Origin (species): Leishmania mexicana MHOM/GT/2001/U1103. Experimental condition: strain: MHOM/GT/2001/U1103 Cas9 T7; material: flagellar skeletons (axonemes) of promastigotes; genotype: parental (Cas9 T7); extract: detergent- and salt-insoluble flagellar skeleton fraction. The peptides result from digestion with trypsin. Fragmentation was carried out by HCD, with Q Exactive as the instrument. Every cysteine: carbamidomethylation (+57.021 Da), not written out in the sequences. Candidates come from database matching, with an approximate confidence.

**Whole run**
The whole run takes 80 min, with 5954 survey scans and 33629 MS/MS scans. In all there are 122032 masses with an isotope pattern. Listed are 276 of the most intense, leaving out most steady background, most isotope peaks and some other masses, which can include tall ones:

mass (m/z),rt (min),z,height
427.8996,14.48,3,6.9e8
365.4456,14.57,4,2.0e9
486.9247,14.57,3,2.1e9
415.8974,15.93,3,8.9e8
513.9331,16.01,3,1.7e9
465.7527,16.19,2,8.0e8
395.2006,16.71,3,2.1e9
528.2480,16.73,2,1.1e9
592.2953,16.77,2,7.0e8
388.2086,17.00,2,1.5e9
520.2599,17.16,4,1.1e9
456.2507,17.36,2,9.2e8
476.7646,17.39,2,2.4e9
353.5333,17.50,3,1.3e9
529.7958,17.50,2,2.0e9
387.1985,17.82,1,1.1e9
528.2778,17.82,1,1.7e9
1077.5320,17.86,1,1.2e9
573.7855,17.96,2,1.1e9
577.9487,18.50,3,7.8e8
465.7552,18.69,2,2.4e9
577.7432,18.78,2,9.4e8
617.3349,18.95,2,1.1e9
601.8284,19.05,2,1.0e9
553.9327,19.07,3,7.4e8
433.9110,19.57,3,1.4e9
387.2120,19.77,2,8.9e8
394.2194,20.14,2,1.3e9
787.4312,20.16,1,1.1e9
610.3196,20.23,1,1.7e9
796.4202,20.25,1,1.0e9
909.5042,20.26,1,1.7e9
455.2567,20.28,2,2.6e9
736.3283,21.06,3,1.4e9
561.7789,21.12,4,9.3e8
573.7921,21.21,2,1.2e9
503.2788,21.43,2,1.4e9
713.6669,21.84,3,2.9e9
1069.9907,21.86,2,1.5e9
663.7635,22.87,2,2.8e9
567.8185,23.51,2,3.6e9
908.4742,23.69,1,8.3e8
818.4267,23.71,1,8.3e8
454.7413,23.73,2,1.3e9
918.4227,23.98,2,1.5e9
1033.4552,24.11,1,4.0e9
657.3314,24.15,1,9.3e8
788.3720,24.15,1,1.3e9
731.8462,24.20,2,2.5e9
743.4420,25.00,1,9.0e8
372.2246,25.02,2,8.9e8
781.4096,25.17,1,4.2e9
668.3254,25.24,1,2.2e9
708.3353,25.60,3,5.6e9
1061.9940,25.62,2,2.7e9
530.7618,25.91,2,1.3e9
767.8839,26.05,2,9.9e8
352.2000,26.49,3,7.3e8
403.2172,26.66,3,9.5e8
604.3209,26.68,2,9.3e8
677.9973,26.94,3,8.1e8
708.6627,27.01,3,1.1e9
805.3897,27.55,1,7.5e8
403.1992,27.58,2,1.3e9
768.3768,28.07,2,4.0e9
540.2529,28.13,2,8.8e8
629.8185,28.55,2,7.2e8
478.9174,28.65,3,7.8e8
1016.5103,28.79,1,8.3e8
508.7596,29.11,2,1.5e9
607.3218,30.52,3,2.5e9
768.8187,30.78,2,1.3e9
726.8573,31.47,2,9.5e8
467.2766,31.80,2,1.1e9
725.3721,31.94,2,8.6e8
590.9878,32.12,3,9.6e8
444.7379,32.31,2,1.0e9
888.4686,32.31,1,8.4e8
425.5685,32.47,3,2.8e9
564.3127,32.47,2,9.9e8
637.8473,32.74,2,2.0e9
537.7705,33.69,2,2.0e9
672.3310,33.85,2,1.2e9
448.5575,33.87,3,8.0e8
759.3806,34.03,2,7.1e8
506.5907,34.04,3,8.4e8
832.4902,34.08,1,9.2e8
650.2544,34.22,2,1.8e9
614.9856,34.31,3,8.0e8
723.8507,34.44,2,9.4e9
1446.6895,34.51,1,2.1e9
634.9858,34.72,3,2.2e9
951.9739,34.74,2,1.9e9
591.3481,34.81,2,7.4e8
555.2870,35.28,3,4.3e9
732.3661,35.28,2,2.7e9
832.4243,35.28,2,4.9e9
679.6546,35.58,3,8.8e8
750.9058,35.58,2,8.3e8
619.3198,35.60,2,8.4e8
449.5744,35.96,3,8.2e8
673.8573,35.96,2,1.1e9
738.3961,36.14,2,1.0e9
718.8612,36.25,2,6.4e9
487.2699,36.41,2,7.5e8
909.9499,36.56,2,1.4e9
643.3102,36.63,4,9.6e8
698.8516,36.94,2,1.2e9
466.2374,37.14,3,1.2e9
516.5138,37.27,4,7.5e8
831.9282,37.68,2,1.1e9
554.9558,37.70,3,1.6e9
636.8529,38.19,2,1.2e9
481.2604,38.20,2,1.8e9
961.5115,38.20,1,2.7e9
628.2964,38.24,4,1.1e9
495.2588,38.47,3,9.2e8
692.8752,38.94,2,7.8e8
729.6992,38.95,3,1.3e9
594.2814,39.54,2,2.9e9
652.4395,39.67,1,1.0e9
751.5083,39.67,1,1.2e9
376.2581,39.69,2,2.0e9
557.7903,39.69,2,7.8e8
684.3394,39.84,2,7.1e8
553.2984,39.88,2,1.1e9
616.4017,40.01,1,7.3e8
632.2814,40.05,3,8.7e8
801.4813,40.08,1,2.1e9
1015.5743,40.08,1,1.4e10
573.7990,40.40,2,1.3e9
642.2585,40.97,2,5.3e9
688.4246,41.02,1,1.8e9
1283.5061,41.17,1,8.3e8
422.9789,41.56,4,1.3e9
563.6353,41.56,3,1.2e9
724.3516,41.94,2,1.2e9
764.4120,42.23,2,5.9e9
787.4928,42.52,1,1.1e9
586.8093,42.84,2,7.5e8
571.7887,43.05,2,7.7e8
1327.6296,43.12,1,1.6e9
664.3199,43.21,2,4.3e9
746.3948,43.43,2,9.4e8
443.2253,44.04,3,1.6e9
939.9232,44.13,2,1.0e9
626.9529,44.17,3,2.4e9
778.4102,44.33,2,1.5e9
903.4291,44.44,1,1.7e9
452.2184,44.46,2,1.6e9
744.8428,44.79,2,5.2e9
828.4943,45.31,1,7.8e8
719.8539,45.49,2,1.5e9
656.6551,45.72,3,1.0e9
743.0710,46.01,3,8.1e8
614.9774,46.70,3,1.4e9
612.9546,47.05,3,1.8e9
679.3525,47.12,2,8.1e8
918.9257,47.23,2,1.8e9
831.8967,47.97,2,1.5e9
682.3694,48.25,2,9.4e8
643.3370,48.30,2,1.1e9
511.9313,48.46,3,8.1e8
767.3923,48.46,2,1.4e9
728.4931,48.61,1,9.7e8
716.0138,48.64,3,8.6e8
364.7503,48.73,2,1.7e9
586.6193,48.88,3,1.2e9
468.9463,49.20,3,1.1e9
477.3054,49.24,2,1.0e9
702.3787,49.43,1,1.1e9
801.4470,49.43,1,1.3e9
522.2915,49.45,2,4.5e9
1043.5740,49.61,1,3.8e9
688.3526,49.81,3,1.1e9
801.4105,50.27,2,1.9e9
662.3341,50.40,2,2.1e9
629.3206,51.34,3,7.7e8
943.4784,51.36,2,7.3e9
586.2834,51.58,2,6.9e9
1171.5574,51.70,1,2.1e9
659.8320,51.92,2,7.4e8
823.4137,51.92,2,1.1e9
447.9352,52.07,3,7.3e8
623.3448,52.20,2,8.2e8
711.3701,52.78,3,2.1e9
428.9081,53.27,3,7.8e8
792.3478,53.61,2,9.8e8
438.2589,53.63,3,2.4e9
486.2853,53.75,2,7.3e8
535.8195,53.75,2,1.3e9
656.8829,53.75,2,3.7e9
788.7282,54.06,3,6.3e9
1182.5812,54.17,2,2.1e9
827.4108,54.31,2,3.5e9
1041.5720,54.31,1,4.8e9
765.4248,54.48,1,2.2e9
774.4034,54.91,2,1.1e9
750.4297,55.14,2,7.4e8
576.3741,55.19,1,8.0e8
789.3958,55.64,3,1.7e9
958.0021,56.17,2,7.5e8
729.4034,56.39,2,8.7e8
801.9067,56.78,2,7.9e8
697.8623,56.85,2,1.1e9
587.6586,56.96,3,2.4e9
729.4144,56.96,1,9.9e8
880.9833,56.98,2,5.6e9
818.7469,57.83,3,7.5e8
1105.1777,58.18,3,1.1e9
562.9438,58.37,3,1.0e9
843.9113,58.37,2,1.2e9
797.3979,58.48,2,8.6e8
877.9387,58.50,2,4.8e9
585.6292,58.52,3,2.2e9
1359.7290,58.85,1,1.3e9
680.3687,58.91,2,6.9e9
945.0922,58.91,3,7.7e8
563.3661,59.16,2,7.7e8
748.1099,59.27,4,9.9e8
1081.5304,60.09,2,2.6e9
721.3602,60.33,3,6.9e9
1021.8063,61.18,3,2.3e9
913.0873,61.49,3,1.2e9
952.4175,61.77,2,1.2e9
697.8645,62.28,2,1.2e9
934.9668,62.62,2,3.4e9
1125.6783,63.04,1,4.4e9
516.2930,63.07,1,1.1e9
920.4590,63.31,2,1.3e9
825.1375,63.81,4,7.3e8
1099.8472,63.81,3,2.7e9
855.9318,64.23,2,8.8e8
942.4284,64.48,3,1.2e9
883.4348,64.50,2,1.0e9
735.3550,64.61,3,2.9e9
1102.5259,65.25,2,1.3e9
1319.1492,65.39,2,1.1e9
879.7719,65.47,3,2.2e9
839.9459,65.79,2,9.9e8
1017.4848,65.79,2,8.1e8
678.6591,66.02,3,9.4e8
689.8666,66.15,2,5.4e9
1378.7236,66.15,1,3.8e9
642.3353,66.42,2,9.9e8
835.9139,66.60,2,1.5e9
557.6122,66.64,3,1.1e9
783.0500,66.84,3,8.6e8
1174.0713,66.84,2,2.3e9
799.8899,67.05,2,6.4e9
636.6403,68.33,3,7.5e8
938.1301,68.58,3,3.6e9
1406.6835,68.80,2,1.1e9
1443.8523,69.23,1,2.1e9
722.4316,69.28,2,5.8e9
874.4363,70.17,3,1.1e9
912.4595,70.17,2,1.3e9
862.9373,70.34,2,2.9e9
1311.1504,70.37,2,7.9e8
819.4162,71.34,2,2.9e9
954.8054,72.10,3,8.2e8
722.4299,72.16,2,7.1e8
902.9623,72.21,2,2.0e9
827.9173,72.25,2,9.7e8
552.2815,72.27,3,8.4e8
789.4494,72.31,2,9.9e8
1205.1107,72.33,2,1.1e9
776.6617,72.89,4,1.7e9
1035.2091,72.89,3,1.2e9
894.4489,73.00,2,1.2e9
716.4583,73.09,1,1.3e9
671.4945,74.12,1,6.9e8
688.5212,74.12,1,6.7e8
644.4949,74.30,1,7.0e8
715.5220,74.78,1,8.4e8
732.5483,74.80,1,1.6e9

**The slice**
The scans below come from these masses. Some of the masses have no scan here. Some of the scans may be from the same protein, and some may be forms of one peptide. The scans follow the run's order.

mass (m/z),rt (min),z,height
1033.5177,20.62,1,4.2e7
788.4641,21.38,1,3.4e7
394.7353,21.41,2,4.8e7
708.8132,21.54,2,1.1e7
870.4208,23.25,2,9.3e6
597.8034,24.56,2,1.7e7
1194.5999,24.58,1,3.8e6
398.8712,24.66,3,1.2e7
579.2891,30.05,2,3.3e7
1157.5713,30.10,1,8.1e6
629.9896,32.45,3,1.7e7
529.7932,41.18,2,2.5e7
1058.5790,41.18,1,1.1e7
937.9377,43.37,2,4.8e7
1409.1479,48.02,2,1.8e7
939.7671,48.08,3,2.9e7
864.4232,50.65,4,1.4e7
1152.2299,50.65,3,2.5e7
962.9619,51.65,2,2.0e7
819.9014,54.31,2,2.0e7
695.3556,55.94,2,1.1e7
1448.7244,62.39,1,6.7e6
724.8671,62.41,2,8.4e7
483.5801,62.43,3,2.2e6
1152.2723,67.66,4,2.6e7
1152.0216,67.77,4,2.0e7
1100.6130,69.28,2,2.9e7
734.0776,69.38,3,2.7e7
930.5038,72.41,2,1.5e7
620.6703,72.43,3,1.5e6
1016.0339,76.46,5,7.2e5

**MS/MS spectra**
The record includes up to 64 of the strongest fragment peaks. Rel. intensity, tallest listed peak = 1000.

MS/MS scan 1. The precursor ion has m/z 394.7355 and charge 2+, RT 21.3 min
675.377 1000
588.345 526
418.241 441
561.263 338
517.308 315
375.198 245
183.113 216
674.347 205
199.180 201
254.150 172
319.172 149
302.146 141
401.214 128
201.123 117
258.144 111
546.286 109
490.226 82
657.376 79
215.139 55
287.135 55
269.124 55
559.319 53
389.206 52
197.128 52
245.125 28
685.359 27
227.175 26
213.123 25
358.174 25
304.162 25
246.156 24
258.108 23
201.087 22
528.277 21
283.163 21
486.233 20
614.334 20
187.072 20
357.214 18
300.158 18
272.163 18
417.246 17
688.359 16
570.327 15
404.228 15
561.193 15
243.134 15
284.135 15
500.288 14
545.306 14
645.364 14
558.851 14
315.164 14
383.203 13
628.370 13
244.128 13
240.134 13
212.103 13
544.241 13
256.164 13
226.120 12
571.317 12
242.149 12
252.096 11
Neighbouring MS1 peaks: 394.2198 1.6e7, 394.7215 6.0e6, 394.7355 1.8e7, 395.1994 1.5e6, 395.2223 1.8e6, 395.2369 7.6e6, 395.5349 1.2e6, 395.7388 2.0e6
Fragment assignments: b2-H2O = 183.11, b2 = 201.12, int VGS-H2O = 226.12, int SAV-H2O = 240.13, int VGS = 244.13, y2-NH3 = 245.13, b3-H2O = 254.15, int VVG = 256.16, int SAV = 258.14, b3 = 272.16, y3-NH3 = 302.15, y3 = 319.17, int SAVV = 357.21, y4-NH3 = 401.21, y4 = 418.24, y5 = 517.31, y6-NH3 = 571.32, y6 = 588.35, y7 = 675.38
Candidates, best first:
  ISAVVGSR 99%

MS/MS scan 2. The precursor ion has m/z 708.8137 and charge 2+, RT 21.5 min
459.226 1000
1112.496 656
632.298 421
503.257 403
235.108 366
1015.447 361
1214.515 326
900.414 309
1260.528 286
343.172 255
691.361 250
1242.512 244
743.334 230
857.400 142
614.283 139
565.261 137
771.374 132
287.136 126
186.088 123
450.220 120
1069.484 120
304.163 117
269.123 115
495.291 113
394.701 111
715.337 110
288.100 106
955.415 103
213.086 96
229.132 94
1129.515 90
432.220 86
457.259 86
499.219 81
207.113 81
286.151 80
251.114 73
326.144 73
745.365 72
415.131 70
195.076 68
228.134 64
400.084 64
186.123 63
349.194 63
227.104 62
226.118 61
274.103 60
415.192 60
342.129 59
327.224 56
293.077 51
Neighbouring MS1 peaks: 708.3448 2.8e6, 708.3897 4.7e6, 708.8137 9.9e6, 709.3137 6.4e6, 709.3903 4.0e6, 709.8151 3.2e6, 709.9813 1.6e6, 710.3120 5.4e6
Fragment assignments: int PD = 213.09, y2-H2O = 286.15, y2-NH3 = 287.14, b2 = 288.10, y2 = 304.16, int PDE = 342.13, y6 2+ = 394.70, y3-NH3 = 415.19, y3 = 432.22, y7-H2O 2+ = 450.22, y7 2+ = 459.23, y4 = 503.26, y9 2+ = 565.26, y5-H2O = 614.28, y5 = 632.30, y6-NH3 = 771.37, y7-NH3 = 900.41, y8-NH3 = 1015.45, y9-NH3 = 1112.50, y9 = 1129.52, a10 = 1214.52, b10 = 1242.51
Candidates, best first:
  [Acetyl]-MNPDEREAQER 99%

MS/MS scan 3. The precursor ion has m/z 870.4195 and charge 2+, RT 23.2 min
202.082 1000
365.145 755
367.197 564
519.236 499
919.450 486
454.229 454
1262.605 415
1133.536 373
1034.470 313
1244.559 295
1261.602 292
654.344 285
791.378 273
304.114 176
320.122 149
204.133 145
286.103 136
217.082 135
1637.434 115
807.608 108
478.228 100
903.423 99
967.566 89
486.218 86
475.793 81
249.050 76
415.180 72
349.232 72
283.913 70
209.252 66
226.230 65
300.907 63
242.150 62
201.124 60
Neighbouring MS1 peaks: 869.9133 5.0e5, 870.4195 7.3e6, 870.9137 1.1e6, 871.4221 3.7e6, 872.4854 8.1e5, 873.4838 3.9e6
Fragment assignments: b2 = 202.08, int IQ = 242.15, b3 = 365.15, b4 = 478.23, y4 = 519.24, y7 = 791.38, y8 = 919.45, y9 = 1034.47, y10 = 1133.54, y11-NH3 = 1244.56, y11 = 1261.60, y11 M+1 = 1262.61
Candidates, best first:
  SNYIQVDQGSKPSCR with an M+1 precursor 99%

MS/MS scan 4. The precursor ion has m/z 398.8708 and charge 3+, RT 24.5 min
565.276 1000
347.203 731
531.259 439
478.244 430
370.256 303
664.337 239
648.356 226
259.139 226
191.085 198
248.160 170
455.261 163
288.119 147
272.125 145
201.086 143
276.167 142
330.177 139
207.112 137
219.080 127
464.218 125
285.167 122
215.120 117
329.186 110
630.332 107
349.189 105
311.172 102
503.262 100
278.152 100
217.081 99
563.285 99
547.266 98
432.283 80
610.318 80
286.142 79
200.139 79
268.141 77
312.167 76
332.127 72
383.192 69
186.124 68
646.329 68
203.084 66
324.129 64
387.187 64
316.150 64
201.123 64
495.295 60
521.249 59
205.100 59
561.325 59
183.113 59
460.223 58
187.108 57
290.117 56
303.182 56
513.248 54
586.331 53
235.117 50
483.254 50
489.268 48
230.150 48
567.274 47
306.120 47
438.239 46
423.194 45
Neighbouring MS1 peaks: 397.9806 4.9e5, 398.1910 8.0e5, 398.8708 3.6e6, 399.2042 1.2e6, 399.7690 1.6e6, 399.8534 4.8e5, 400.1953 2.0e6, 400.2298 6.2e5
Fragment assignments: b2-NH3 = 183.11, int VS = 187.11, int SM-CO = 191.09, b2 = 200.14, int AE = 201.09, int AM = 203.08, int SM = 219.08, y2-NH3 = 259.14, int AEA = 272.13, y2 = 276.17, int SMA = 290.12, b3-H2O = 311.17, y3-NH3 = 330.18, int EAM = 332.13, y3 = 347.20, b4-NH3 = 383.19, b9 2+ = 460.22, y4 = 478.24, a5 = 503.26, b5-H2O = 513.25, b5 = 531.26, y5-H2O = 547.27, y5 = 565.28, b6 = 630.33, y6-H2O = 646.33
Candidates, best first:
  KAEAMVSMATR 99%

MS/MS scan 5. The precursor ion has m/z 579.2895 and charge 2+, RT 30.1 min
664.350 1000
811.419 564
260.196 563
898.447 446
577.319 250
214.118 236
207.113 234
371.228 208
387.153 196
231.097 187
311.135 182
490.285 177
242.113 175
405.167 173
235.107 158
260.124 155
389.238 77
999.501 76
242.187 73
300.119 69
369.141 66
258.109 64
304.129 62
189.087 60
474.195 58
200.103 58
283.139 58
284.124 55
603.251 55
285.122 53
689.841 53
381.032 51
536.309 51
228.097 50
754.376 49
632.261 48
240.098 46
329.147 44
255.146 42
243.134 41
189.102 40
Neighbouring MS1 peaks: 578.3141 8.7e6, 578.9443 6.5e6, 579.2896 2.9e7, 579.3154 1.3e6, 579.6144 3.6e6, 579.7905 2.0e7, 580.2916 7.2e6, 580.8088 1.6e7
Fragment assignments: int TS = 189.09, int SF-CO = 207.11, int TE = 231.10, int SF = 235.11, b3-H2O = 242.11, y2-H2O = 242.19, int EL = 243.13, b3 = 260.12, y2 = 260.20, b4-H2O = 329.15, y3-H2O = 371.23, y3 = 389.24, y4 = 490.29, y5 = 577.32, y6 = 664.35, y7 = 811.42, y8 = 898.45, y9 = 999.50
Candidates, best first:
  TGTSFSSTELK 99%

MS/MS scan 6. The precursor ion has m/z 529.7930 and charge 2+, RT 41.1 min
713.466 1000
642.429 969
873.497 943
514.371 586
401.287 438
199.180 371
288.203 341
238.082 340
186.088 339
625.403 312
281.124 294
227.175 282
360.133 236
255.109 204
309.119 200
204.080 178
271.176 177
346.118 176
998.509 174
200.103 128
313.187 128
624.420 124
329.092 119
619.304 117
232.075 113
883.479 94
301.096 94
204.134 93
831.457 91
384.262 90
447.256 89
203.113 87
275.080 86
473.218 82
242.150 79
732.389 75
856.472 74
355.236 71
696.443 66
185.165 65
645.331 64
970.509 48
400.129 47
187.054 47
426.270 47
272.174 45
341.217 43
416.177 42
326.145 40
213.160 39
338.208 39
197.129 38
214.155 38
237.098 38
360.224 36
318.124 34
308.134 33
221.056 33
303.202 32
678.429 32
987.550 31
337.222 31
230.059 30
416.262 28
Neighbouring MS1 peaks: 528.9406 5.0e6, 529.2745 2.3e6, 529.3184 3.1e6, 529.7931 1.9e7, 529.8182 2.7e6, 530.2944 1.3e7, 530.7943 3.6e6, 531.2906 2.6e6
Fragment assignments: b2 = 186.09, int LL-CO = 199.18, int AQ = 200.10, int CA-CO = 204.08, int QL-CO = 214.16, int LL = 227.18, int CA = 232.08, int QL = 242.15, y2-NH3 = 271.18, int NC = 275.08, y2 = 288.20, int AQL = 313.19, a3 = 318.12, b3-NH3 = 329.09, b3 = 346.12, int QLL = 355.24, int CAQ = 360.13, y3-NH3 = 384.26, b4-NH3 = 400.13, y3 = 401.29, int AQLL = 426.27, int CAQL = 473.22, y4 = 514.37, y5-NH3 = 625.40, y5 = 642.43, y6-NH3 = 696.44, y6 = 713.47, y7-NH3 = 856.47, y7 = 873.50, y8-NH3 = 970.51
Candidates, best first:
  ANCAQLLLR 99%

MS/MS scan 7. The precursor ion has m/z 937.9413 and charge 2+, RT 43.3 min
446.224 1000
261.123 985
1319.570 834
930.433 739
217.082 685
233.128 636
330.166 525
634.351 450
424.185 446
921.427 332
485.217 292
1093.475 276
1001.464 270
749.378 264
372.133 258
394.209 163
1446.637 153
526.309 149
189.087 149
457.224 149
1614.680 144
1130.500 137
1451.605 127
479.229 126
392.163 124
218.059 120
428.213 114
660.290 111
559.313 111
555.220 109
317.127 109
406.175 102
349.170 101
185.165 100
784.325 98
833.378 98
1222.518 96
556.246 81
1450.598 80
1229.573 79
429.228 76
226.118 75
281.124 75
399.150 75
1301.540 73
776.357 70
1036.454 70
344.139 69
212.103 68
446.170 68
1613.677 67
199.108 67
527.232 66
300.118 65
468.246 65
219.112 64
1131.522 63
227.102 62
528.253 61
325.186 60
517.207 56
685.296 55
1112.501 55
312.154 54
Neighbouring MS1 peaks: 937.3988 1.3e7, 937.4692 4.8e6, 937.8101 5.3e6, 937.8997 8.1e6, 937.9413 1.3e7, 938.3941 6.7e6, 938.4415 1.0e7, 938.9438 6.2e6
Fragment assignments: a2 = 189.09, int PGG = 212.10, b2 = 217.08, int APG = 226.12, int PSD = 300.12, b3-H2O = 312.15, int VGC = 317.13, b3 = 330.17, y3 = 349.17, int PGGC = 372.13, y4-H2O = 428.21, b4 = 429.23, int GCVE = 446.17, y4 = 446.22, b5-H2O = 468.25, int PGGCI = 485.22, y5 = 559.31, y7 = 776.36, y8 = 833.38, y9 = 930.43, y10 = 1001.46, y11-H2O = 1112.50, y11 = 1130.50, y12 = 1229.57, y14 = 1446.64
Candidates, best first:
  SELVGCVEAPGGCIPSDK 90%
Likely interfering peptide: YPYMPEGDGDDTGTSLR [z=2] - b2 = 261.12, b3 = 424.19, y6 = 634.35, y7 = 749.38, y9 = 921.43, y10 = 1036.45, y11 = 1093.48, y12 = 1222.52, y13 = 1319.57, y14 = 1450.60, y15 = 1613.68

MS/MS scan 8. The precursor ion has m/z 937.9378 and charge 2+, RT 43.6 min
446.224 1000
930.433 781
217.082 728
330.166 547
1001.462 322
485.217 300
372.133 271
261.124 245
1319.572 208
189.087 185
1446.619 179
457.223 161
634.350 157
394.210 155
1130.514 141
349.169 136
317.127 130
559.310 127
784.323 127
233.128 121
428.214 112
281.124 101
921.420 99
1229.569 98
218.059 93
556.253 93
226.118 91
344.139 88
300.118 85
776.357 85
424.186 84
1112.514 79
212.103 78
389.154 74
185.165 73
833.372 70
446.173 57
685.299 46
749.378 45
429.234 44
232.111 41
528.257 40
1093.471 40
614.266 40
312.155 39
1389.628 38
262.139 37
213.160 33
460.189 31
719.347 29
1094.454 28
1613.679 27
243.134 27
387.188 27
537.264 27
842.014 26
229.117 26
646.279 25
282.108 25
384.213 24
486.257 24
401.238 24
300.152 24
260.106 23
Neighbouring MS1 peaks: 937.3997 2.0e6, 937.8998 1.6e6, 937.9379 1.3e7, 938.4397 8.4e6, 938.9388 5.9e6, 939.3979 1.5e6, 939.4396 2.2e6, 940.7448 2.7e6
Same precursor as scan 7 and at about the same time. Recurring here: that scan's y5, y7, y8, y9, y10, y11, y12 and y14.
Fragment assignments: int LV-CO = 185.17, a2 = 189.09, int PGG = 212.10, int LV = 213.16, b2 = 217.08, int GC = 218.06, int APG = 226.12, int VE = 229.12, int CV-CO = 232.11, int EL = 243.13, int CV = 260.11, y2 = 262.14, int PSD-H2O = 282.11, int PSD = 300.12, b3-H2O = 312.16, int VGC = 317.13, b3 = 330.17, y3 = 349.17, int PGGC = 372.13, a4 = 401.24, y4-H2O = 428.21, b4 = 429.23, int GCVE = 446.17, y4 = 446.22, int PGGCI = 485.22, b5 = 486.26, y5 = 559.31, b6 = 646.28, y6 = 719.35, y7 = 776.36, y8 = 833.37, y9 = 930.43, y10 = 1001.46, y11-H2O = 1112.51, y11 = 1130.51, y12 = 1229.57, y13 = 1389.63, y14 = 1446.62
Candidates, best first:
  SELVGCVEAPGGCIPSDK 99%
Likely interfering peptide: YPYMPEGDGDDTGTSLR [z=2] - b2 = 261.12, b3 = 424.19, y6 = 634.35, y7 = 749.38, y9 = 921.42, y11 = 1093.47, y13 = 1319.57, y15 = 1613.68

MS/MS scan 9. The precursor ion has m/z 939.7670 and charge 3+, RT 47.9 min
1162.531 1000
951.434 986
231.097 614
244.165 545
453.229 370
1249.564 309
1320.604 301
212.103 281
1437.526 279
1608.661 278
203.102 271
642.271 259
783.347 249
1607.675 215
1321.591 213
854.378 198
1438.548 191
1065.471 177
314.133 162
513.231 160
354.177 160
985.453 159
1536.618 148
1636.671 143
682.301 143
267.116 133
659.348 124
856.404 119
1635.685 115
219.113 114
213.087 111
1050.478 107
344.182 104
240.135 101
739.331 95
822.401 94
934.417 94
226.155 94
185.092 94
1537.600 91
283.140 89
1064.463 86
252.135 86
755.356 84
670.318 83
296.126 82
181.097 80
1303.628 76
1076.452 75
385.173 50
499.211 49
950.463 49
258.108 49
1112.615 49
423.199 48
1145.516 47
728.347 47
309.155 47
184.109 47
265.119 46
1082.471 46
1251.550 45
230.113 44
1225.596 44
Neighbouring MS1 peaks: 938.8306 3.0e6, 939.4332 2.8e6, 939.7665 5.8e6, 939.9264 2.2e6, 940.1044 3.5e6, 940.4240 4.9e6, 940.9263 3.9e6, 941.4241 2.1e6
Fragment assignments: int PN-CO = 184.11, int SP = 185.09, a2 = 203.10, int PN = 212.10, b2-H2O = 213.09, int SAA = 230.11, b2 = 231.10, int PAA = 240.14, int QE = 258.11, int NPA = 283.14, int PDT-H2O = 296.13, int PNP = 309.16, int PDT = 314.13, b3 = 344.18, int PAAN = 354.18, int PDTA = 385.17, y3 = 453.23, int PDTAQ = 513.23, int PDTAQE = 642.27, y5 = 682.30, b7 = 728.35, y6 = 783.35, y7 = 854.38, b8 = 856.40, y8-NH3 = 934.42, y8 = 951.43, b9 = 985.45, y9 = 1065.47, y10-NH3 = 1145.52, y10 = 1162.53, y11 = 1249.56, y12 = 1320.60, b13-NH3 = 1321.59
Candidates, best first:
  TELPDTAQEPAANSAASPNPATNDFMR with an M+1 precursor 95%
  TELPDTAQEPAAN[Deamidated]SAASPNPATNDFMR 5%
A deamidated peptide is hard to tell from a heavier isotope of the unmodified one.

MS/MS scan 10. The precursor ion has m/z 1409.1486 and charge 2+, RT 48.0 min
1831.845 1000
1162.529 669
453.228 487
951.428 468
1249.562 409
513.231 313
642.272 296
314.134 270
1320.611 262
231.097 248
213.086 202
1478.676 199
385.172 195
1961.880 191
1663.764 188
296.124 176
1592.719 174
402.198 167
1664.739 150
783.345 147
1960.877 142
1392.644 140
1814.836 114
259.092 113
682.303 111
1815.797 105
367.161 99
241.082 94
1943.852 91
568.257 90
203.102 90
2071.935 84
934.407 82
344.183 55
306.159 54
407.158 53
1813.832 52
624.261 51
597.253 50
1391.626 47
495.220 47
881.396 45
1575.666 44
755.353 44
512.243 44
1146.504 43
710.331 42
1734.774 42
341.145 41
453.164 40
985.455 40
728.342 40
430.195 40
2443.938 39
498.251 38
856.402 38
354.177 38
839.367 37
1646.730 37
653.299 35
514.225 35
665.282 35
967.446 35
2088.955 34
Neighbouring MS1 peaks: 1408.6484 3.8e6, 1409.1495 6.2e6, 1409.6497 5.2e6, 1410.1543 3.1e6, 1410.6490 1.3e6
Fragment assignments: a2 = 203.10, b2-H2O = 213.09, b2 = 231.10, int PDT-H2O = 296.12, y2 = 306.16, int PDT = 314.13, b3 = 344.18, int PAAN = 354.18, int PDTA = 385.17, int TAQE = 430.20, y3 = 453.23, int PAANSA = 512.24, int PDTAQ = 513.23, y4 = 568.26, int PDTAQE = 642.27, y5-NH3 = 665.28, y5 = 682.30, b7-H2O = 710.33, b7 = 728.34, y6 = 783.35, b8-NH3 = 839.37, b8 = 856.40, y8-NH3 = 934.41, y8 = 951.43, b9-H2O = 967.45, b9 = 985.46, y10 = 1162.53, y11 = 1249.56, y12 = 1320.61, y13 = 1391.63, y14 = 1478.68, y15-NH3 = 1575.67, y15 = 1592.72, y16-NH3 = 1646.73, y16 = 1663.76, y17 = 1734.77, y18-H2O = 1813.83, y18-NH3 = 1814.84, y18 = 1831.85, y19-NH3 = 1943.85, y19 = 1960.88, y19 M+1 = 1961.88, y20-NH3 = 2071.94, y20 = 2088.96
Candidates, best first:
  TELPDTAQEPAANSAASPNPATNDFMR with an M+1 precursor 99%

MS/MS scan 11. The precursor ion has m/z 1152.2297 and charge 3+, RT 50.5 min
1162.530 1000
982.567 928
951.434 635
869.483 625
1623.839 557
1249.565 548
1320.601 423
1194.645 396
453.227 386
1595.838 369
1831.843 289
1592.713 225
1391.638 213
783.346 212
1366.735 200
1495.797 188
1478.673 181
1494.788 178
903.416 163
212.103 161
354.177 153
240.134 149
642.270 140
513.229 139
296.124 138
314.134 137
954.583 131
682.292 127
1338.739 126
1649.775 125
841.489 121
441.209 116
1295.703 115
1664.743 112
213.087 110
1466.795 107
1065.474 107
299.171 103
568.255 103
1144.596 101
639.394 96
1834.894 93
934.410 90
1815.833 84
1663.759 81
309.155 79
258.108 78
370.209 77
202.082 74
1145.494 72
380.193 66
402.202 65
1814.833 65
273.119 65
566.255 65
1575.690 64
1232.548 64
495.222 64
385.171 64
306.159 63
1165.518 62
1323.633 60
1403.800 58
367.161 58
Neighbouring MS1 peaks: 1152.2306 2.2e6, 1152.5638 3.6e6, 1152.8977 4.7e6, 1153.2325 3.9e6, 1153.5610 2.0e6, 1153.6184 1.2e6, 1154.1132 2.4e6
Fragment assignments: int NS = 202.08, int PN = 212.10, int PD = 213.09, int PAA = 240.13, int QE = 258.11, int ANS = 273.12, int PDT-H2O = 296.12, b3 = 299.17, y2 = 306.16, int PNP = 309.16, int PDT = 314.13, int PAAN = 354.18, b4 = 370.21, int PNPA = 380.19, int PDTA = 385.17, int PAANS = 441.21, y3 = 453.23, int PDTAQ = 513.23, y4 = 568.26, b6 = 639.39, int PDTAQE = 642.27, y5 = 682.29, y6 = 783.35, a8 = 841.49, b8 = 869.48, y8-NH3 = 934.41, y8 = 951.43, b9 = 982.57, y9 = 1065.47, y10-NH3 = 1145.49, y10 = 1162.53, b11 = 1194.65, y11-NH3 = 1232.55, y11 = 1249.57, b12 = 1295.70, y12 = 1320.60, a13 = 1338.74, b13 = 1366.74, y13 = 1391.64, a14 = 1466.80, y14 = 1478.67, b14 = 1494.79, b14 M+1 = 1495.80, y15-NH3 = 1575.69, y15 = 1592.71, a15 = 1595.84, b15 = 1623.84, y16 = 1663.76, y18 = 1831.84
Candidates, best first:
  AVQALRTELPDTAQEPAANSAASPNPATNDFMR 99%

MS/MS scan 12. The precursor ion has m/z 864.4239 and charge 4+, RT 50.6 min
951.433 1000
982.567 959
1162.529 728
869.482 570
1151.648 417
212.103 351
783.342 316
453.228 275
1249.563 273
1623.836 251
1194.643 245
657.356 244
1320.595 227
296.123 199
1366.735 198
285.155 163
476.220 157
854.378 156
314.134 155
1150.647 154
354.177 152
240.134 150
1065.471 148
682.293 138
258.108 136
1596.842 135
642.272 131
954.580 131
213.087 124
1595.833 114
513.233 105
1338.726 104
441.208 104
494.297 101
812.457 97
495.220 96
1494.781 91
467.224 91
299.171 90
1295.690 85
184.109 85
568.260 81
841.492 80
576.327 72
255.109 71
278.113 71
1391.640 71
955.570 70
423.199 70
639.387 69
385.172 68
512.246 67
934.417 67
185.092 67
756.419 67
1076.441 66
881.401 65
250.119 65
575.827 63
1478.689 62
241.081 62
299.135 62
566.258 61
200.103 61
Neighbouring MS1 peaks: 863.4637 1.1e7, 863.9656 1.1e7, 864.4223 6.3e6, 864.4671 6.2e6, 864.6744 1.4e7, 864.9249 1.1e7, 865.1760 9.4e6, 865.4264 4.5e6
Same neutral mass as scan 11, at another charge and at about the same time. Recurring here: that scan's y6, y8, y9, y10, y11, y12, y13 and y14.
Fragment assignments: int PN-CO = 184.11, int SP = 185.09, int QA = 200.10, int PN = 212.10, int PD = 213.09, int PAA = 240.13, int QE = 258.11, int PDT-H2O = 296.12, int SPN = 299.14, b3 = 299.17, int PDT = 314.13, int PAAN = 354.18, int PDTA = 385.17, int PAANS = 441.21, y3 = 453.23, y8 2+ = 476.22, int PAANSA = 512.25, int PDTAQ = 513.23, y4 = 568.26, b6 = 639.39, int PDTAQE = 642.27, y5 = 682.29, y6 = 783.34, a8 = 841.49, y7 = 854.38, b8 = 869.48, y8-NH3 = 934.42, y8 = 951.43, b9 = 982.57, y9 = 1065.47, y10 = 1162.53, b11 = 1194.64, y11 = 1249.56, b12 = 1295.69, y12 = 1320.60, a13 = 1338.73, b13 = 1366.74, y13 = 1391.64, y14 = 1478.69, b14 = 1494.78, a15 = 1595.83, a15 M+1 = 1596.84, b15 = 1623.84
Candidates, best first:
  AVQALRTELPDTAQEPAANSAASPNPATNDFMR 99%

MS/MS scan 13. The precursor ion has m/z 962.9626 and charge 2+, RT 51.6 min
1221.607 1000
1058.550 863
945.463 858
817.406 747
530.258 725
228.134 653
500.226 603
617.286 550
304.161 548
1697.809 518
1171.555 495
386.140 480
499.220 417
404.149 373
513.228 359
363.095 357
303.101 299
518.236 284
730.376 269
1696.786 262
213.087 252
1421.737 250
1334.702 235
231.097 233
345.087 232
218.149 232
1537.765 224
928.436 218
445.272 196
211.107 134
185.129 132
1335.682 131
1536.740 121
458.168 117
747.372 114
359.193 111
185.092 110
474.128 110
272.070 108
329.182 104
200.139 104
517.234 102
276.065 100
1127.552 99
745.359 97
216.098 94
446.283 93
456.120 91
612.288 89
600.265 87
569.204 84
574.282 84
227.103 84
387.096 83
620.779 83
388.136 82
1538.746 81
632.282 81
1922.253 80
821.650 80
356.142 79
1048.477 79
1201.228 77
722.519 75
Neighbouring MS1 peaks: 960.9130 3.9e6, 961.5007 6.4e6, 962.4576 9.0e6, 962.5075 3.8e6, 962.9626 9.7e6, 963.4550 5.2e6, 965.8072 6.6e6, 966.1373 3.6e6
Fragment assignments: int SP = 185.09, a2 = 200.14, b2-NH3 = 211.11, int QS = 216.10, int PE = 227.10, b2 = 228.13, int CD = 276.07, y2 = 304.16, int LQS = 329.18, int CDS-H2O = 345.09, int PEE = 356.14, int CDS = 363.10, y4-NH3 = 513.23, y4 = 530.26, y5-NH3 = 600.27, y5 = 617.29, y6 = 730.38, y7 = 817.41, y8-NH3 = 928.44, y8 = 945.46, y9 = 1058.55, y10 = 1221.61, y11 = 1334.70, y12 = 1421.74, y13 = 1536.74, y14 = 1696.79
Candidates, best first:
  VQCDSLYLQSLSPEER with an M+1 precursor 99%

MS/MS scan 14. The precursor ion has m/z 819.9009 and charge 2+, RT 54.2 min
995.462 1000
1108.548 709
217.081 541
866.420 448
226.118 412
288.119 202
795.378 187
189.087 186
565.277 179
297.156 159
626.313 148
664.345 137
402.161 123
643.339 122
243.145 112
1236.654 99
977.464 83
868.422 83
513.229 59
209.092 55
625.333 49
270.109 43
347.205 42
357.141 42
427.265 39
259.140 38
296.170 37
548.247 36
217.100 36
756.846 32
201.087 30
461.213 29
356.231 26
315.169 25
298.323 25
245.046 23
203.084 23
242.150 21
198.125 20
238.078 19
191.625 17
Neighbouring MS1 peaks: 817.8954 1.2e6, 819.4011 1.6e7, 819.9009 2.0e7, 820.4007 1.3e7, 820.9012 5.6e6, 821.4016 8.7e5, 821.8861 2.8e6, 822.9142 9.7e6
Fragment assignments: a2 = 189.09, int EA = 201.09, int AM = 203.08, b2 = 217.08, int NK = 243.15, y2-NH3 = 259.14, b3-H2O = 270.11, b3 = 288.12, y3 = 347.21, int NKI = 356.23, b4 = 402.16, int ANKI = 427.27, y4-NH3 = 461.21, b5-NH3 = 513.23, y5-NH3 = 548.25, y5 = 565.28, b6-H2O = 625.33, b6-NH3 = 626.31, b6 = 643.34, y6 = 664.35, y7 = 795.38, y8 = 866.42, y9 = 995.46, y10 = 1108.55
Candidates, best first:
  SEANKIEAMVSMATR with an M+1 precursor 99%

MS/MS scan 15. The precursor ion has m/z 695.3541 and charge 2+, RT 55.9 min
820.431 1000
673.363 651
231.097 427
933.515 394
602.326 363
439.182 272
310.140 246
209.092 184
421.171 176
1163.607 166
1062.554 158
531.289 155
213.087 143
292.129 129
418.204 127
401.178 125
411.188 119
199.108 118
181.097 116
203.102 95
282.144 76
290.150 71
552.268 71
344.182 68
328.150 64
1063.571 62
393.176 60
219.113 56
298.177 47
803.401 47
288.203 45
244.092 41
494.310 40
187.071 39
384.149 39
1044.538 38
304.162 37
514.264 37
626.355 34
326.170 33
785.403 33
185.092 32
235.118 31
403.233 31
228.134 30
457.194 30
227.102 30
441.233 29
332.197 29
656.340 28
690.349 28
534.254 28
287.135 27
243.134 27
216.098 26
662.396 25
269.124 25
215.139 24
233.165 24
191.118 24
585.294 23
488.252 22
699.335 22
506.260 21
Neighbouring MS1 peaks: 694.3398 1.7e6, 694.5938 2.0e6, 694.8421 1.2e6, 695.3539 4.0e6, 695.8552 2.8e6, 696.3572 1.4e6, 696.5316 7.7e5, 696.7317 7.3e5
Fragment assignments: int FA-CO = 191.12, a2 = 199.11, int TE-CO = 203.10, b2-H2O = 209.09, int TE-H2O = 213.09, int EL-CO = 215.14, int NE-CO = 216.10, int FA = 219.11, b2 = 227.10, int IN = 228.13, int TE = 231.10, int EL = 243.13, int NE = 244.09, y2-NH3 = 287.14, int FAA = 290.15, y2 = 304.16, b3-H2O = 310.14, int TEL-H2O = 326.17, b3 = 328.15, int LFA = 332.20, int TEL = 344.18, y3-NH3 = 401.18, int LFAA = 403.23, y3 = 418.20, b4-H2O = 439.18, int PTEL = 441.23, b4 = 457.19, y4-NH3 = 514.26, y4 = 531.29, b5-H2O = 552.27, y5-NH3 = 585.29, y5 = 602.33, y6-NH3 = 656.34, y6 = 673.36, b6-H2O = 699.34, y7-NH3 = 803.40, y7 = 820.43, y8 = 933.52, y9-H2O = 1044.54, y9 = 1062.55, y10 = 1163.61
Candidates, best first:
  EPTELFAAINER 99%

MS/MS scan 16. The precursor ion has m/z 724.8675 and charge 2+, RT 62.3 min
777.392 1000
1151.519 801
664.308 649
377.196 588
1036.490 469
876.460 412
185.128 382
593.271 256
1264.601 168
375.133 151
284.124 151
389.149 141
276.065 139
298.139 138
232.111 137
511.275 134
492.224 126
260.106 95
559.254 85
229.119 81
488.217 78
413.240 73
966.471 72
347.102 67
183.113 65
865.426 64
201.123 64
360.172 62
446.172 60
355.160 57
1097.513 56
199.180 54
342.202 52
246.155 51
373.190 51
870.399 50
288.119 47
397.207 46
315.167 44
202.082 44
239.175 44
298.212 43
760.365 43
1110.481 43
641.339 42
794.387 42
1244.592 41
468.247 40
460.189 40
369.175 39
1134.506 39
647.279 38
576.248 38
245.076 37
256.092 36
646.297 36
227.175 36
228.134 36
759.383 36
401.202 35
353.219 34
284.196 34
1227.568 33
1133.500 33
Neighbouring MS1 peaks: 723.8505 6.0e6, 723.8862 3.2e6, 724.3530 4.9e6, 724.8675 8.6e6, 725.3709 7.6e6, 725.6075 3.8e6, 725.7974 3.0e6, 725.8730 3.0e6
Fragment assignments: b2 = 185.13, int LI-CO = 199.18, int ID-CO = 201.12, int LI = 227.18, int ID = 229.12, int CV-CO = 232.11, y2 = 246.16, int CV = 260.11, int DC = 276.07, int VLA = 284.20, int ATD = 288.12, b3 = 298.21, int LID = 342.20, y3-NH3 = 360.17, int CVL = 373.19, int DCV = 375.13, y3 = 377.20, int IDC = 389.15, int LATD = 401.20, b4 = 413.24, int IDCV = 488.22, y4 = 492.22, y5-NH3 = 576.25, y5 = 593.27, y6-H2O = 646.30, y6-NH3 = 647.28, y6 = 664.31, y7-H2O = 759.38, y7-NH3 = 760.37, y7 = 777.39, y8 = 876.46, y9 = 1036.49, y10-H2O = 1133.50, y10-H2O M+1 = 1134.51, y10 = 1151.52, y11 = 1264.60
Candidates, best first:
  ALIDCVLATDMAR 99%

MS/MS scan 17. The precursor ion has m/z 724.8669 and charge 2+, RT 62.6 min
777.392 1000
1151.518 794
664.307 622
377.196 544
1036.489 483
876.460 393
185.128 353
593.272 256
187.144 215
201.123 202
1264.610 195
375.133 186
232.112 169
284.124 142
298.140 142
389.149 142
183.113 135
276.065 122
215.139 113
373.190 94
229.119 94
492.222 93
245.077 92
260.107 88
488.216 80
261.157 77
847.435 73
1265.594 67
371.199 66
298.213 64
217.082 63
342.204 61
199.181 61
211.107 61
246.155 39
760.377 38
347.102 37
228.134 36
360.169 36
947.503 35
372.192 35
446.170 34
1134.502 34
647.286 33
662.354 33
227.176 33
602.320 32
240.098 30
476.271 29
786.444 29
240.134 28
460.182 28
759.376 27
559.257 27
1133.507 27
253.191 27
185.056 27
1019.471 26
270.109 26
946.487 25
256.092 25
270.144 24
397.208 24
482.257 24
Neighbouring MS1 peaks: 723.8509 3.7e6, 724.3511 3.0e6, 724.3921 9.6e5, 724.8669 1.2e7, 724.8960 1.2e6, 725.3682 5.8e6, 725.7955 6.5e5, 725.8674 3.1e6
Same precursor as scan 16 and at about the same time. Shared peaks include that scan's y4, y5, y6, y7, y8, y9, y10 and y11.
Fragment assignments: b2 = 185.13, int LI-CO = 199.18, int ID-CO = 201.12, int TD = 217.08, int LI = 227.18, int ID = 229.12, int CV-CO = 232.11, y2 = 246.16, int CV = 260.11, int DC = 276.07, b3 = 298.21, int LID = 342.20, y3-NH3 = 360.17, int CVL = 373.19, int DCV = 375.13, y3 = 377.20, int IDC = 389.15, int IDCV = 488.22, y4 = 492.22, y5 = 593.27, y6-NH3 = 647.29, y6 = 664.31, y7-H2O = 759.38, y7 = 777.39, y8 = 876.46, y9-NH3 = 1019.47, y9 = 1036.49, y10-H2O = 1133.51, y10-NH3 = 1134.50, y10 = 1151.52, y11 = 1264.61
Candidates, best first:
  ALIDCVLATDMAR 99%

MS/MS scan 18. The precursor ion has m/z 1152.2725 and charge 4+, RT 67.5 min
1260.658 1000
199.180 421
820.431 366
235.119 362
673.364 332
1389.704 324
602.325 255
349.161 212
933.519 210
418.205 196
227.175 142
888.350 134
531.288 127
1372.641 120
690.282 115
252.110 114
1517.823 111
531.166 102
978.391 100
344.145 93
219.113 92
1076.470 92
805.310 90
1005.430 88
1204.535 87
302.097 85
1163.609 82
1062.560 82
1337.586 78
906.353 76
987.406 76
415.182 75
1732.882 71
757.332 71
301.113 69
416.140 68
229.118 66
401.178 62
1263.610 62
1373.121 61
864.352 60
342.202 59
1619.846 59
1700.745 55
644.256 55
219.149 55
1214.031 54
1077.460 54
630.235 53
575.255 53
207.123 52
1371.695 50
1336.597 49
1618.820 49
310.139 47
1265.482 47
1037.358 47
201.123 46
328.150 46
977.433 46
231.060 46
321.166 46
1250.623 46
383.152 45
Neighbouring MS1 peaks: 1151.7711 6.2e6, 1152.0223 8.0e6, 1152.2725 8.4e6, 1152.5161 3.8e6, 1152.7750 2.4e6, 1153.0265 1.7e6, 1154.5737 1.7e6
Fragment assignments: a2 = 199.18, int TV = 201.12, int PH-CO = 207.12, int AF = 219.11, b2 = 227.18, int LD = 229.12, int DD = 231.06, int PH = 235.12, int HN = 252.11, int DAN = 301.11, int DDA = 302.10, int EPT-H2O = 310.14, int EPT = 328.15, b3 = 342.20, int LDD = 344.15, int PHN = 349.16, y3-NH3 = 401.18, int LDDA = 415.18, int DDAN = 416.14, y3 = 418.21, y4 = 531.29, int PHNPE = 575.26, y5 = 602.33, y6 = 673.36, int PHNPED = 690.28, b7 = 757.33, y7 = 820.43, y8 = 933.52, y9 = 1062.56, y10 = 1163.61, y11 = 1260.66, y22 2+ = 1336.60, y12-H2O = 1371.70, y12 = 1389.70, y15 = 1732.88
Candidates, best first:
  ILDDANDVPHNPEDDTVAFVEECCDNTKEPTELFAAINER with an M+3 precursor 80%
  ILDDANDVPHN[Deamidated]PEDDTVAFVEECCDNTKEPTELFAAINER with an M+2 precursor 5%
A deamidated peptide is hard to tell from a heavier isotope of the unmodified one.

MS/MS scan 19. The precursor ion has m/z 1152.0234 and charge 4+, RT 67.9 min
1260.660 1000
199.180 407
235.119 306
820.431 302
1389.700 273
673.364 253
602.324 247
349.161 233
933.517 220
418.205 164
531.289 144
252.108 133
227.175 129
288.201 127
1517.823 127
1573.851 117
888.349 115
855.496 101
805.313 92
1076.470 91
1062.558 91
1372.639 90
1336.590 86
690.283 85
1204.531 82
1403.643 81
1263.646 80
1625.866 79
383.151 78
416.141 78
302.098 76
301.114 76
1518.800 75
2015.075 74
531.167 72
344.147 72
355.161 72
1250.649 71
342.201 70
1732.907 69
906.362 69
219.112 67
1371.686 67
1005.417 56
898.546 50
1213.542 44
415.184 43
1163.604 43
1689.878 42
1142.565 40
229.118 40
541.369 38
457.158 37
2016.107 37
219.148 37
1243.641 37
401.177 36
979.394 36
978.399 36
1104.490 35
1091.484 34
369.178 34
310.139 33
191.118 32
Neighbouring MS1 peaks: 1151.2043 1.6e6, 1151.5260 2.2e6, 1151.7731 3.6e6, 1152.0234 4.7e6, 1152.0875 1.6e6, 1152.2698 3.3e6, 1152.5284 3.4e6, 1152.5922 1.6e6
Fragment assignments: int AF-CO = 191.12, a2 = 199.18, int AF = 219.11, b2 = 227.18, int LD = 229.12, int PH = 235.12, int HN = 252.11, int DAN = 301.11, int DDA = 302.10, b3 = 342.20, int LDD = 344.15, int PHN = 349.16, y3-NH3 = 401.18, int LDDA = 415.18, int DDAN = 416.14, y3 = 418.21, int PEDD = 457.16, y4 = 531.29, y5 = 602.32, y6 = 673.36, int PHNPED = 690.28, y7 = 820.43, y8 = 933.52, y9 = 1062.56, y10 = 1163.60, y20-H2O 2+ = 1204.53, y20 2+ = 1213.54, y11-NH3 = 1243.64, y11 = 1260.66, y22 2+ = 1336.59, y12-H2O = 1371.69, y12 = 1389.70
Candidates, best first:
  ILDDANDVPHNPEDDTVAFVEECCDNTKEPTELFAAINER with an M+2 precursor 75%
  ILDDAN[Deamidated]DVPHNPEDDTVAFVEECCDNTKEPTELFAAINER with an M+1 precursor 5%
A deamidated peptide is hard to tell from a heavier isotope of the unmodified one.

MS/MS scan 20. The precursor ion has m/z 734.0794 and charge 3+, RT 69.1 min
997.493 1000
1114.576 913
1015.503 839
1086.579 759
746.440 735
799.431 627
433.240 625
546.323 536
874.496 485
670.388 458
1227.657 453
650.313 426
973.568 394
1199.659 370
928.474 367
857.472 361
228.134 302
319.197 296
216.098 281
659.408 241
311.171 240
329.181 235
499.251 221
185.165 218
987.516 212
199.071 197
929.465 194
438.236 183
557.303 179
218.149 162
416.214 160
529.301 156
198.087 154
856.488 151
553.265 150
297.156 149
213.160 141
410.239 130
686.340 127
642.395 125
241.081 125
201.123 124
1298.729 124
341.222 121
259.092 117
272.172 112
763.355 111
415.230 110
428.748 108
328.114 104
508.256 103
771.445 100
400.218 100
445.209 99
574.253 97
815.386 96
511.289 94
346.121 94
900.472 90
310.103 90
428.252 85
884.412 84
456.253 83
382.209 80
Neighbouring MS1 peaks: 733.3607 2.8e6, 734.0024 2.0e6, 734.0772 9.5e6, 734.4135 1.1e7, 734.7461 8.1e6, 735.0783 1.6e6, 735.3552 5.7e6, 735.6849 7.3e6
Fragment assignments: int VL-CO = 185.17, int QS-H2O = 198.09, y2-NH3 = 201.12, int VL = 213.16, int QS = 216.10, y2 = 218.15, int VQ = 228.13, int EE-H2O = 241.08, int EE = 259.09, int QSI-H2O = 311.17, y3 = 319.20, int QSI = 329.18, b7 2+ = 400.22, y4-H2O = 415.23, y4-NH3 = 416.21, int LVQS = 428.25, y8-H2O 2+ = 428.75, y4 = 433.24, b4 = 456.25, b9-H2O 2+ = 499.25, b9 2+ = 508.26, y5-NH3 = 529.30, y5 = 546.32, b5 = 557.30, a6 = 642.40, y6 = 659.41, b6 = 670.39, y7 = 746.44, b7 = 799.43, y8-H2O = 856.49, y8-NH3 = 857.47, y8 = 874.50, a8 = 900.47, b8 = 928.47, y9 = 973.57, a9 = 987.52, b9-H2O = 997.49, b9 = 1015.50, a10 = 1086.58, b10 = 1114.58, a11 = 1199.66, b11 = 1227.66
Candidates, best first:
  LARDTLEESVLVQSIINTAK 99%

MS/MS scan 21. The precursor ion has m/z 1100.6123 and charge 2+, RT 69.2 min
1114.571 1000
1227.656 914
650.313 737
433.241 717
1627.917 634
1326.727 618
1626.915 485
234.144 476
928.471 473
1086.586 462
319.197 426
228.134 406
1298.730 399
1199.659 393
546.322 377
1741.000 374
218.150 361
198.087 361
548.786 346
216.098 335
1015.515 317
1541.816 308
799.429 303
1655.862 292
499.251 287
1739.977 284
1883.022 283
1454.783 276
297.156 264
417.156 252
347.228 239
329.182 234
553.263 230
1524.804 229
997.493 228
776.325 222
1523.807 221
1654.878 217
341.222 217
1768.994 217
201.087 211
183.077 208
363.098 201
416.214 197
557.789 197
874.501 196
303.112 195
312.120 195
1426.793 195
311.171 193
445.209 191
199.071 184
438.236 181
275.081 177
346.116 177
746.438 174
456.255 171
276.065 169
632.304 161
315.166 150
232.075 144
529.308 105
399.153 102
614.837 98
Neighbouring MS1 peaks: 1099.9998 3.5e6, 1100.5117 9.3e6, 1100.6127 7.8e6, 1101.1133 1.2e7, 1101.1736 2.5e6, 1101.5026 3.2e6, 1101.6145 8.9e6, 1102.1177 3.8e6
Same neutral mass as scan 20, in a different charge state and at about the same time. Shared peaks include scan 20's b10, b11, y2, y3, y4, y5, y7 and y8.
Fragment assignments: int QS-H2O = 198.09, int QS = 216.10, y2 = 218.15, int VQ = 228.13, int VQS-H2O = 297.16, int QSI-H2O = 311.17, int VQS = 315.17, y3 = 319.20, int QSI = 329.18, y4-NH3 = 416.21, y4 = 433.24, b4 = 456.26, y5 = 546.32, b10-H2O 2+ = 548.79, b10 2+ = 557.79, y7 = 746.44, b7 = 799.43, y8 = 874.50, b8 = 928.47, b9-H2O = 997.49, b9 = 1015.52, b10 = 1114.57, a11 = 1199.66, b11 = 1227.66, a12 = 1298.73, b12 = 1326.73, a13 = 1426.79, b13 = 1454.78, b14-H2O = 1523.81, b14-NH3 = 1524.80, b14 = 1541.82, b15 = 1654.88
Candidates, best first:
  LARDTLEESVLVQSIINTAK 99%

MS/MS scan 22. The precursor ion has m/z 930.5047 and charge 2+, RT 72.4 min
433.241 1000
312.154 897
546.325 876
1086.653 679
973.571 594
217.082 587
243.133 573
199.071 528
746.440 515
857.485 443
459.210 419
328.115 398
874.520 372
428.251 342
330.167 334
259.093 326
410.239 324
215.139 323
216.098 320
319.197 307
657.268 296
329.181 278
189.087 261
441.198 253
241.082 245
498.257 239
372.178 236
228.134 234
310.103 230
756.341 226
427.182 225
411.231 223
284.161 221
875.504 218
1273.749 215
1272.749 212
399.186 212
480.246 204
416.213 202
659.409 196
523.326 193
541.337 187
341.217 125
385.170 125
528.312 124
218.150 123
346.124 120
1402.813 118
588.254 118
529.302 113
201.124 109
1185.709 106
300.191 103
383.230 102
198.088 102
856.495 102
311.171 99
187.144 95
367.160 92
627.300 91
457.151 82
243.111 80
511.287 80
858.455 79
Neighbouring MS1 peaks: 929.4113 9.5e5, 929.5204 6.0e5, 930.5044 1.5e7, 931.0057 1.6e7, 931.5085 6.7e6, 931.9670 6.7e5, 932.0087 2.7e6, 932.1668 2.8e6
Against scan 21, this peptide measures about 340.22 Da lighter. Shared peaks include scan 21's y2, y3, y4, y5 and y7. Shifted by that mass: that scan's b7 to 459.21 (b4 here), b8 to 588.25 (b5 here).
Fragment assignments: int TL-CO = 187.14, a2 = 189.09, int QS-H2O = 198.09, b2-H2O = 199.07, y2-NH3 = 201.12, int TL = 215.14, int QS = 216.10, b2 = 217.08, y2 = 218.15, int VQ = 228.13, int EE-H2O = 241.08, int LE = 243.13, int EE = 259.09, int SVL = 300.19, int QSI-H2O = 311.17, b3-H2O = 312.15, y3 = 319.20, int EES-H2O = 328.12, int QSI = 329.18, b3 = 330.17, int LVQ = 341.22, int EES = 346.12, int LEE = 372.18, y4-NH3 = 416.21, int LVQS = 428.25, y4 = 433.24, b4-H2O = 441.20, b4 = 459.21, y5-H2O = 528.31, y5-NH3 = 529.30, y5 = 546.33, b5 = 588.25, b6-H2O = 657.27, y6 = 659.41, y7 = 746.44, b7-H2O = 756.34, y8-H2O = 856.50, y9 = 973.57, y10 = 1086.65, y12 = 1272.75, y12 M+1 = 1273.75
Candidates, best first:
  DTLEESVLVQSIINTAK 99%

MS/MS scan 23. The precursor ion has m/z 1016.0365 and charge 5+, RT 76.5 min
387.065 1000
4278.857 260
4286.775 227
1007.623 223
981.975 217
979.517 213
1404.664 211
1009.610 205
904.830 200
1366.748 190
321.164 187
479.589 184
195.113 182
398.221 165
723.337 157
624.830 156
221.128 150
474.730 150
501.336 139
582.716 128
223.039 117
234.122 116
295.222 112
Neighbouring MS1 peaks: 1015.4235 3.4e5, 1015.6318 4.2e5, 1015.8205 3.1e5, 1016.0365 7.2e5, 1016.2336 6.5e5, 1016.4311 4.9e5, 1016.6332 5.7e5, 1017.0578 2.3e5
Fragment assignments: none
Candidates, best first: no peptide assigned

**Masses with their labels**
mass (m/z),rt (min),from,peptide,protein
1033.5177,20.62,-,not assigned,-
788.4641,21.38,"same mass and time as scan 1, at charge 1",ISAVVGSR,Phosphodiesterase (E9AQE5)
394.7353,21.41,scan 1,ISAVVGSR,Phosphodiesterase (E9AQE5)
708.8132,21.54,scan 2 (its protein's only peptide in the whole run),[Acetyl]-MNPDEREAQER,Uncharacterized protein (E9AQF2) (rests on one peptide)
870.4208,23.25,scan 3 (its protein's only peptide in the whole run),SNYIQVDQGSKPSCR with an M+1 precursor,Uncharacterized protein (E9AQF2) (rests on one peptide)
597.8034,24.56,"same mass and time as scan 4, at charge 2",KAEAMVSMATR,a variant or close relative of Phosphodiesterase (E9AQE5)
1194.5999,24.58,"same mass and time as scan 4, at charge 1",KAEAMVSMATR,a variant or close relative of Phosphodiesterase (E9AQE5)
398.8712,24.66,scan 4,KAEAMVSMATR,a variant or close relative of Phosphodiesterase (E9AQE5)
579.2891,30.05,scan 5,TGTSFSSTELK,Phosphodiesterase (E9AQE5)
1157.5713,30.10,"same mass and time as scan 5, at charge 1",TGTSFSSTELK,Phosphodiesterase (E9AQE5)
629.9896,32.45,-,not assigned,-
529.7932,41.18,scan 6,ANCAQLLLR,Phosphodiesterase (E9AQE5)
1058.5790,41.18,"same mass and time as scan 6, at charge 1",ANCAQLLLR,Phosphodiesterase (E9AQE5)
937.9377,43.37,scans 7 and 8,SELVGCVEAPGGCIPSDK,Phosphodiesterase (E9AQE5)
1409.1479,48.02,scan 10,TELPDTAQEPAANSAASPNPATNDFMR with an M+1 precursor,Phosphodiesterase (E9AQE5)
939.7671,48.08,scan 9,TELPDTAQEPAANSAASPNPATNDFMR with an M+1 precursor,Phosphodiesterase (E9AQE5)
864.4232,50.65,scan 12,AVQALRTELPDTAQEPAANSAASPNPATNDFMR,Phosphodiesterase (E9AQE5)
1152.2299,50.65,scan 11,AVQALRTELPDTAQEPAANSAASPNPATNDFMR,Phosphodiesterase (E9AQE5)
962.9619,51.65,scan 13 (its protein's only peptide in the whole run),VQCDSLYLQSLSPEER with an M+1 precursor,Uncharacterized protein (E9AQF2) (rests on one peptide)
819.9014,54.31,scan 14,SEANKIEAMVSMATR with an M+1 precursor,Phosphodiesterase (E9AQE5)
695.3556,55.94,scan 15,EPTELFAAINER,Phosphodiesterase (E9AQE5)
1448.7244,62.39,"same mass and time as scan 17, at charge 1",ALIDCVLATDMAR,a variant or close relative of Phosphodiesterase (E9AQE5)
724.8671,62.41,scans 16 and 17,ALIDCVLATDMAR,a variant or close relative of Phosphodiesterase (E9AQE5)
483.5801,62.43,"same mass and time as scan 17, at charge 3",ALIDCVLATDMAR,a variant or close relative of Phosphodiesterase (E9AQE5)
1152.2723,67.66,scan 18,ILDDANDVPHNPEDDTVAFVEECCDNTKEPTELFAAINER with an M+3 precursor (uncertain),Phosphodiesterase (E9AQE5)
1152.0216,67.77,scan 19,ILDDANDVPHNPEDDTVAFVEECCDNTKEPTELFAAINER with an M+2 precursor (uncertain),Phosphodiesterase (E9AQE5)
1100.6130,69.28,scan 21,LARDTLEESVLVQSIINTAK,Phosphodiesterase (E9AQE5)
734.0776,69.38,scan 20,LARDTLEESVLVQSIINTAK,Phosphodiesterase (E9AQE5)
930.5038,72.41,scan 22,DTLEESVLVQSIINTAK,Phosphodiesterase (E9AQE5)
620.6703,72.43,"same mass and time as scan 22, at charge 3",DTLEESVLVQSIINTAK,Phosphodiesterase (E9AQE5)
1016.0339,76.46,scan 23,not assigned,-

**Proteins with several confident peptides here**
- Scans 1, 4, 5, 6, 7, 8, 9, 10, 11, 12, 14, 15, 16, 17, 18, 19, 20, 21 and 22: 13 peptides of Phosphodiesterase (LMXM_15_1481, E9AQE5) or of its close relatives.
- Scans 2, 3 and 13: 3 peptides of Uncharacterized protein (LMXM_15_1545, E9AQF2). These scans cover residues 1-11, 77-91 and 143-158 of its 222 residues.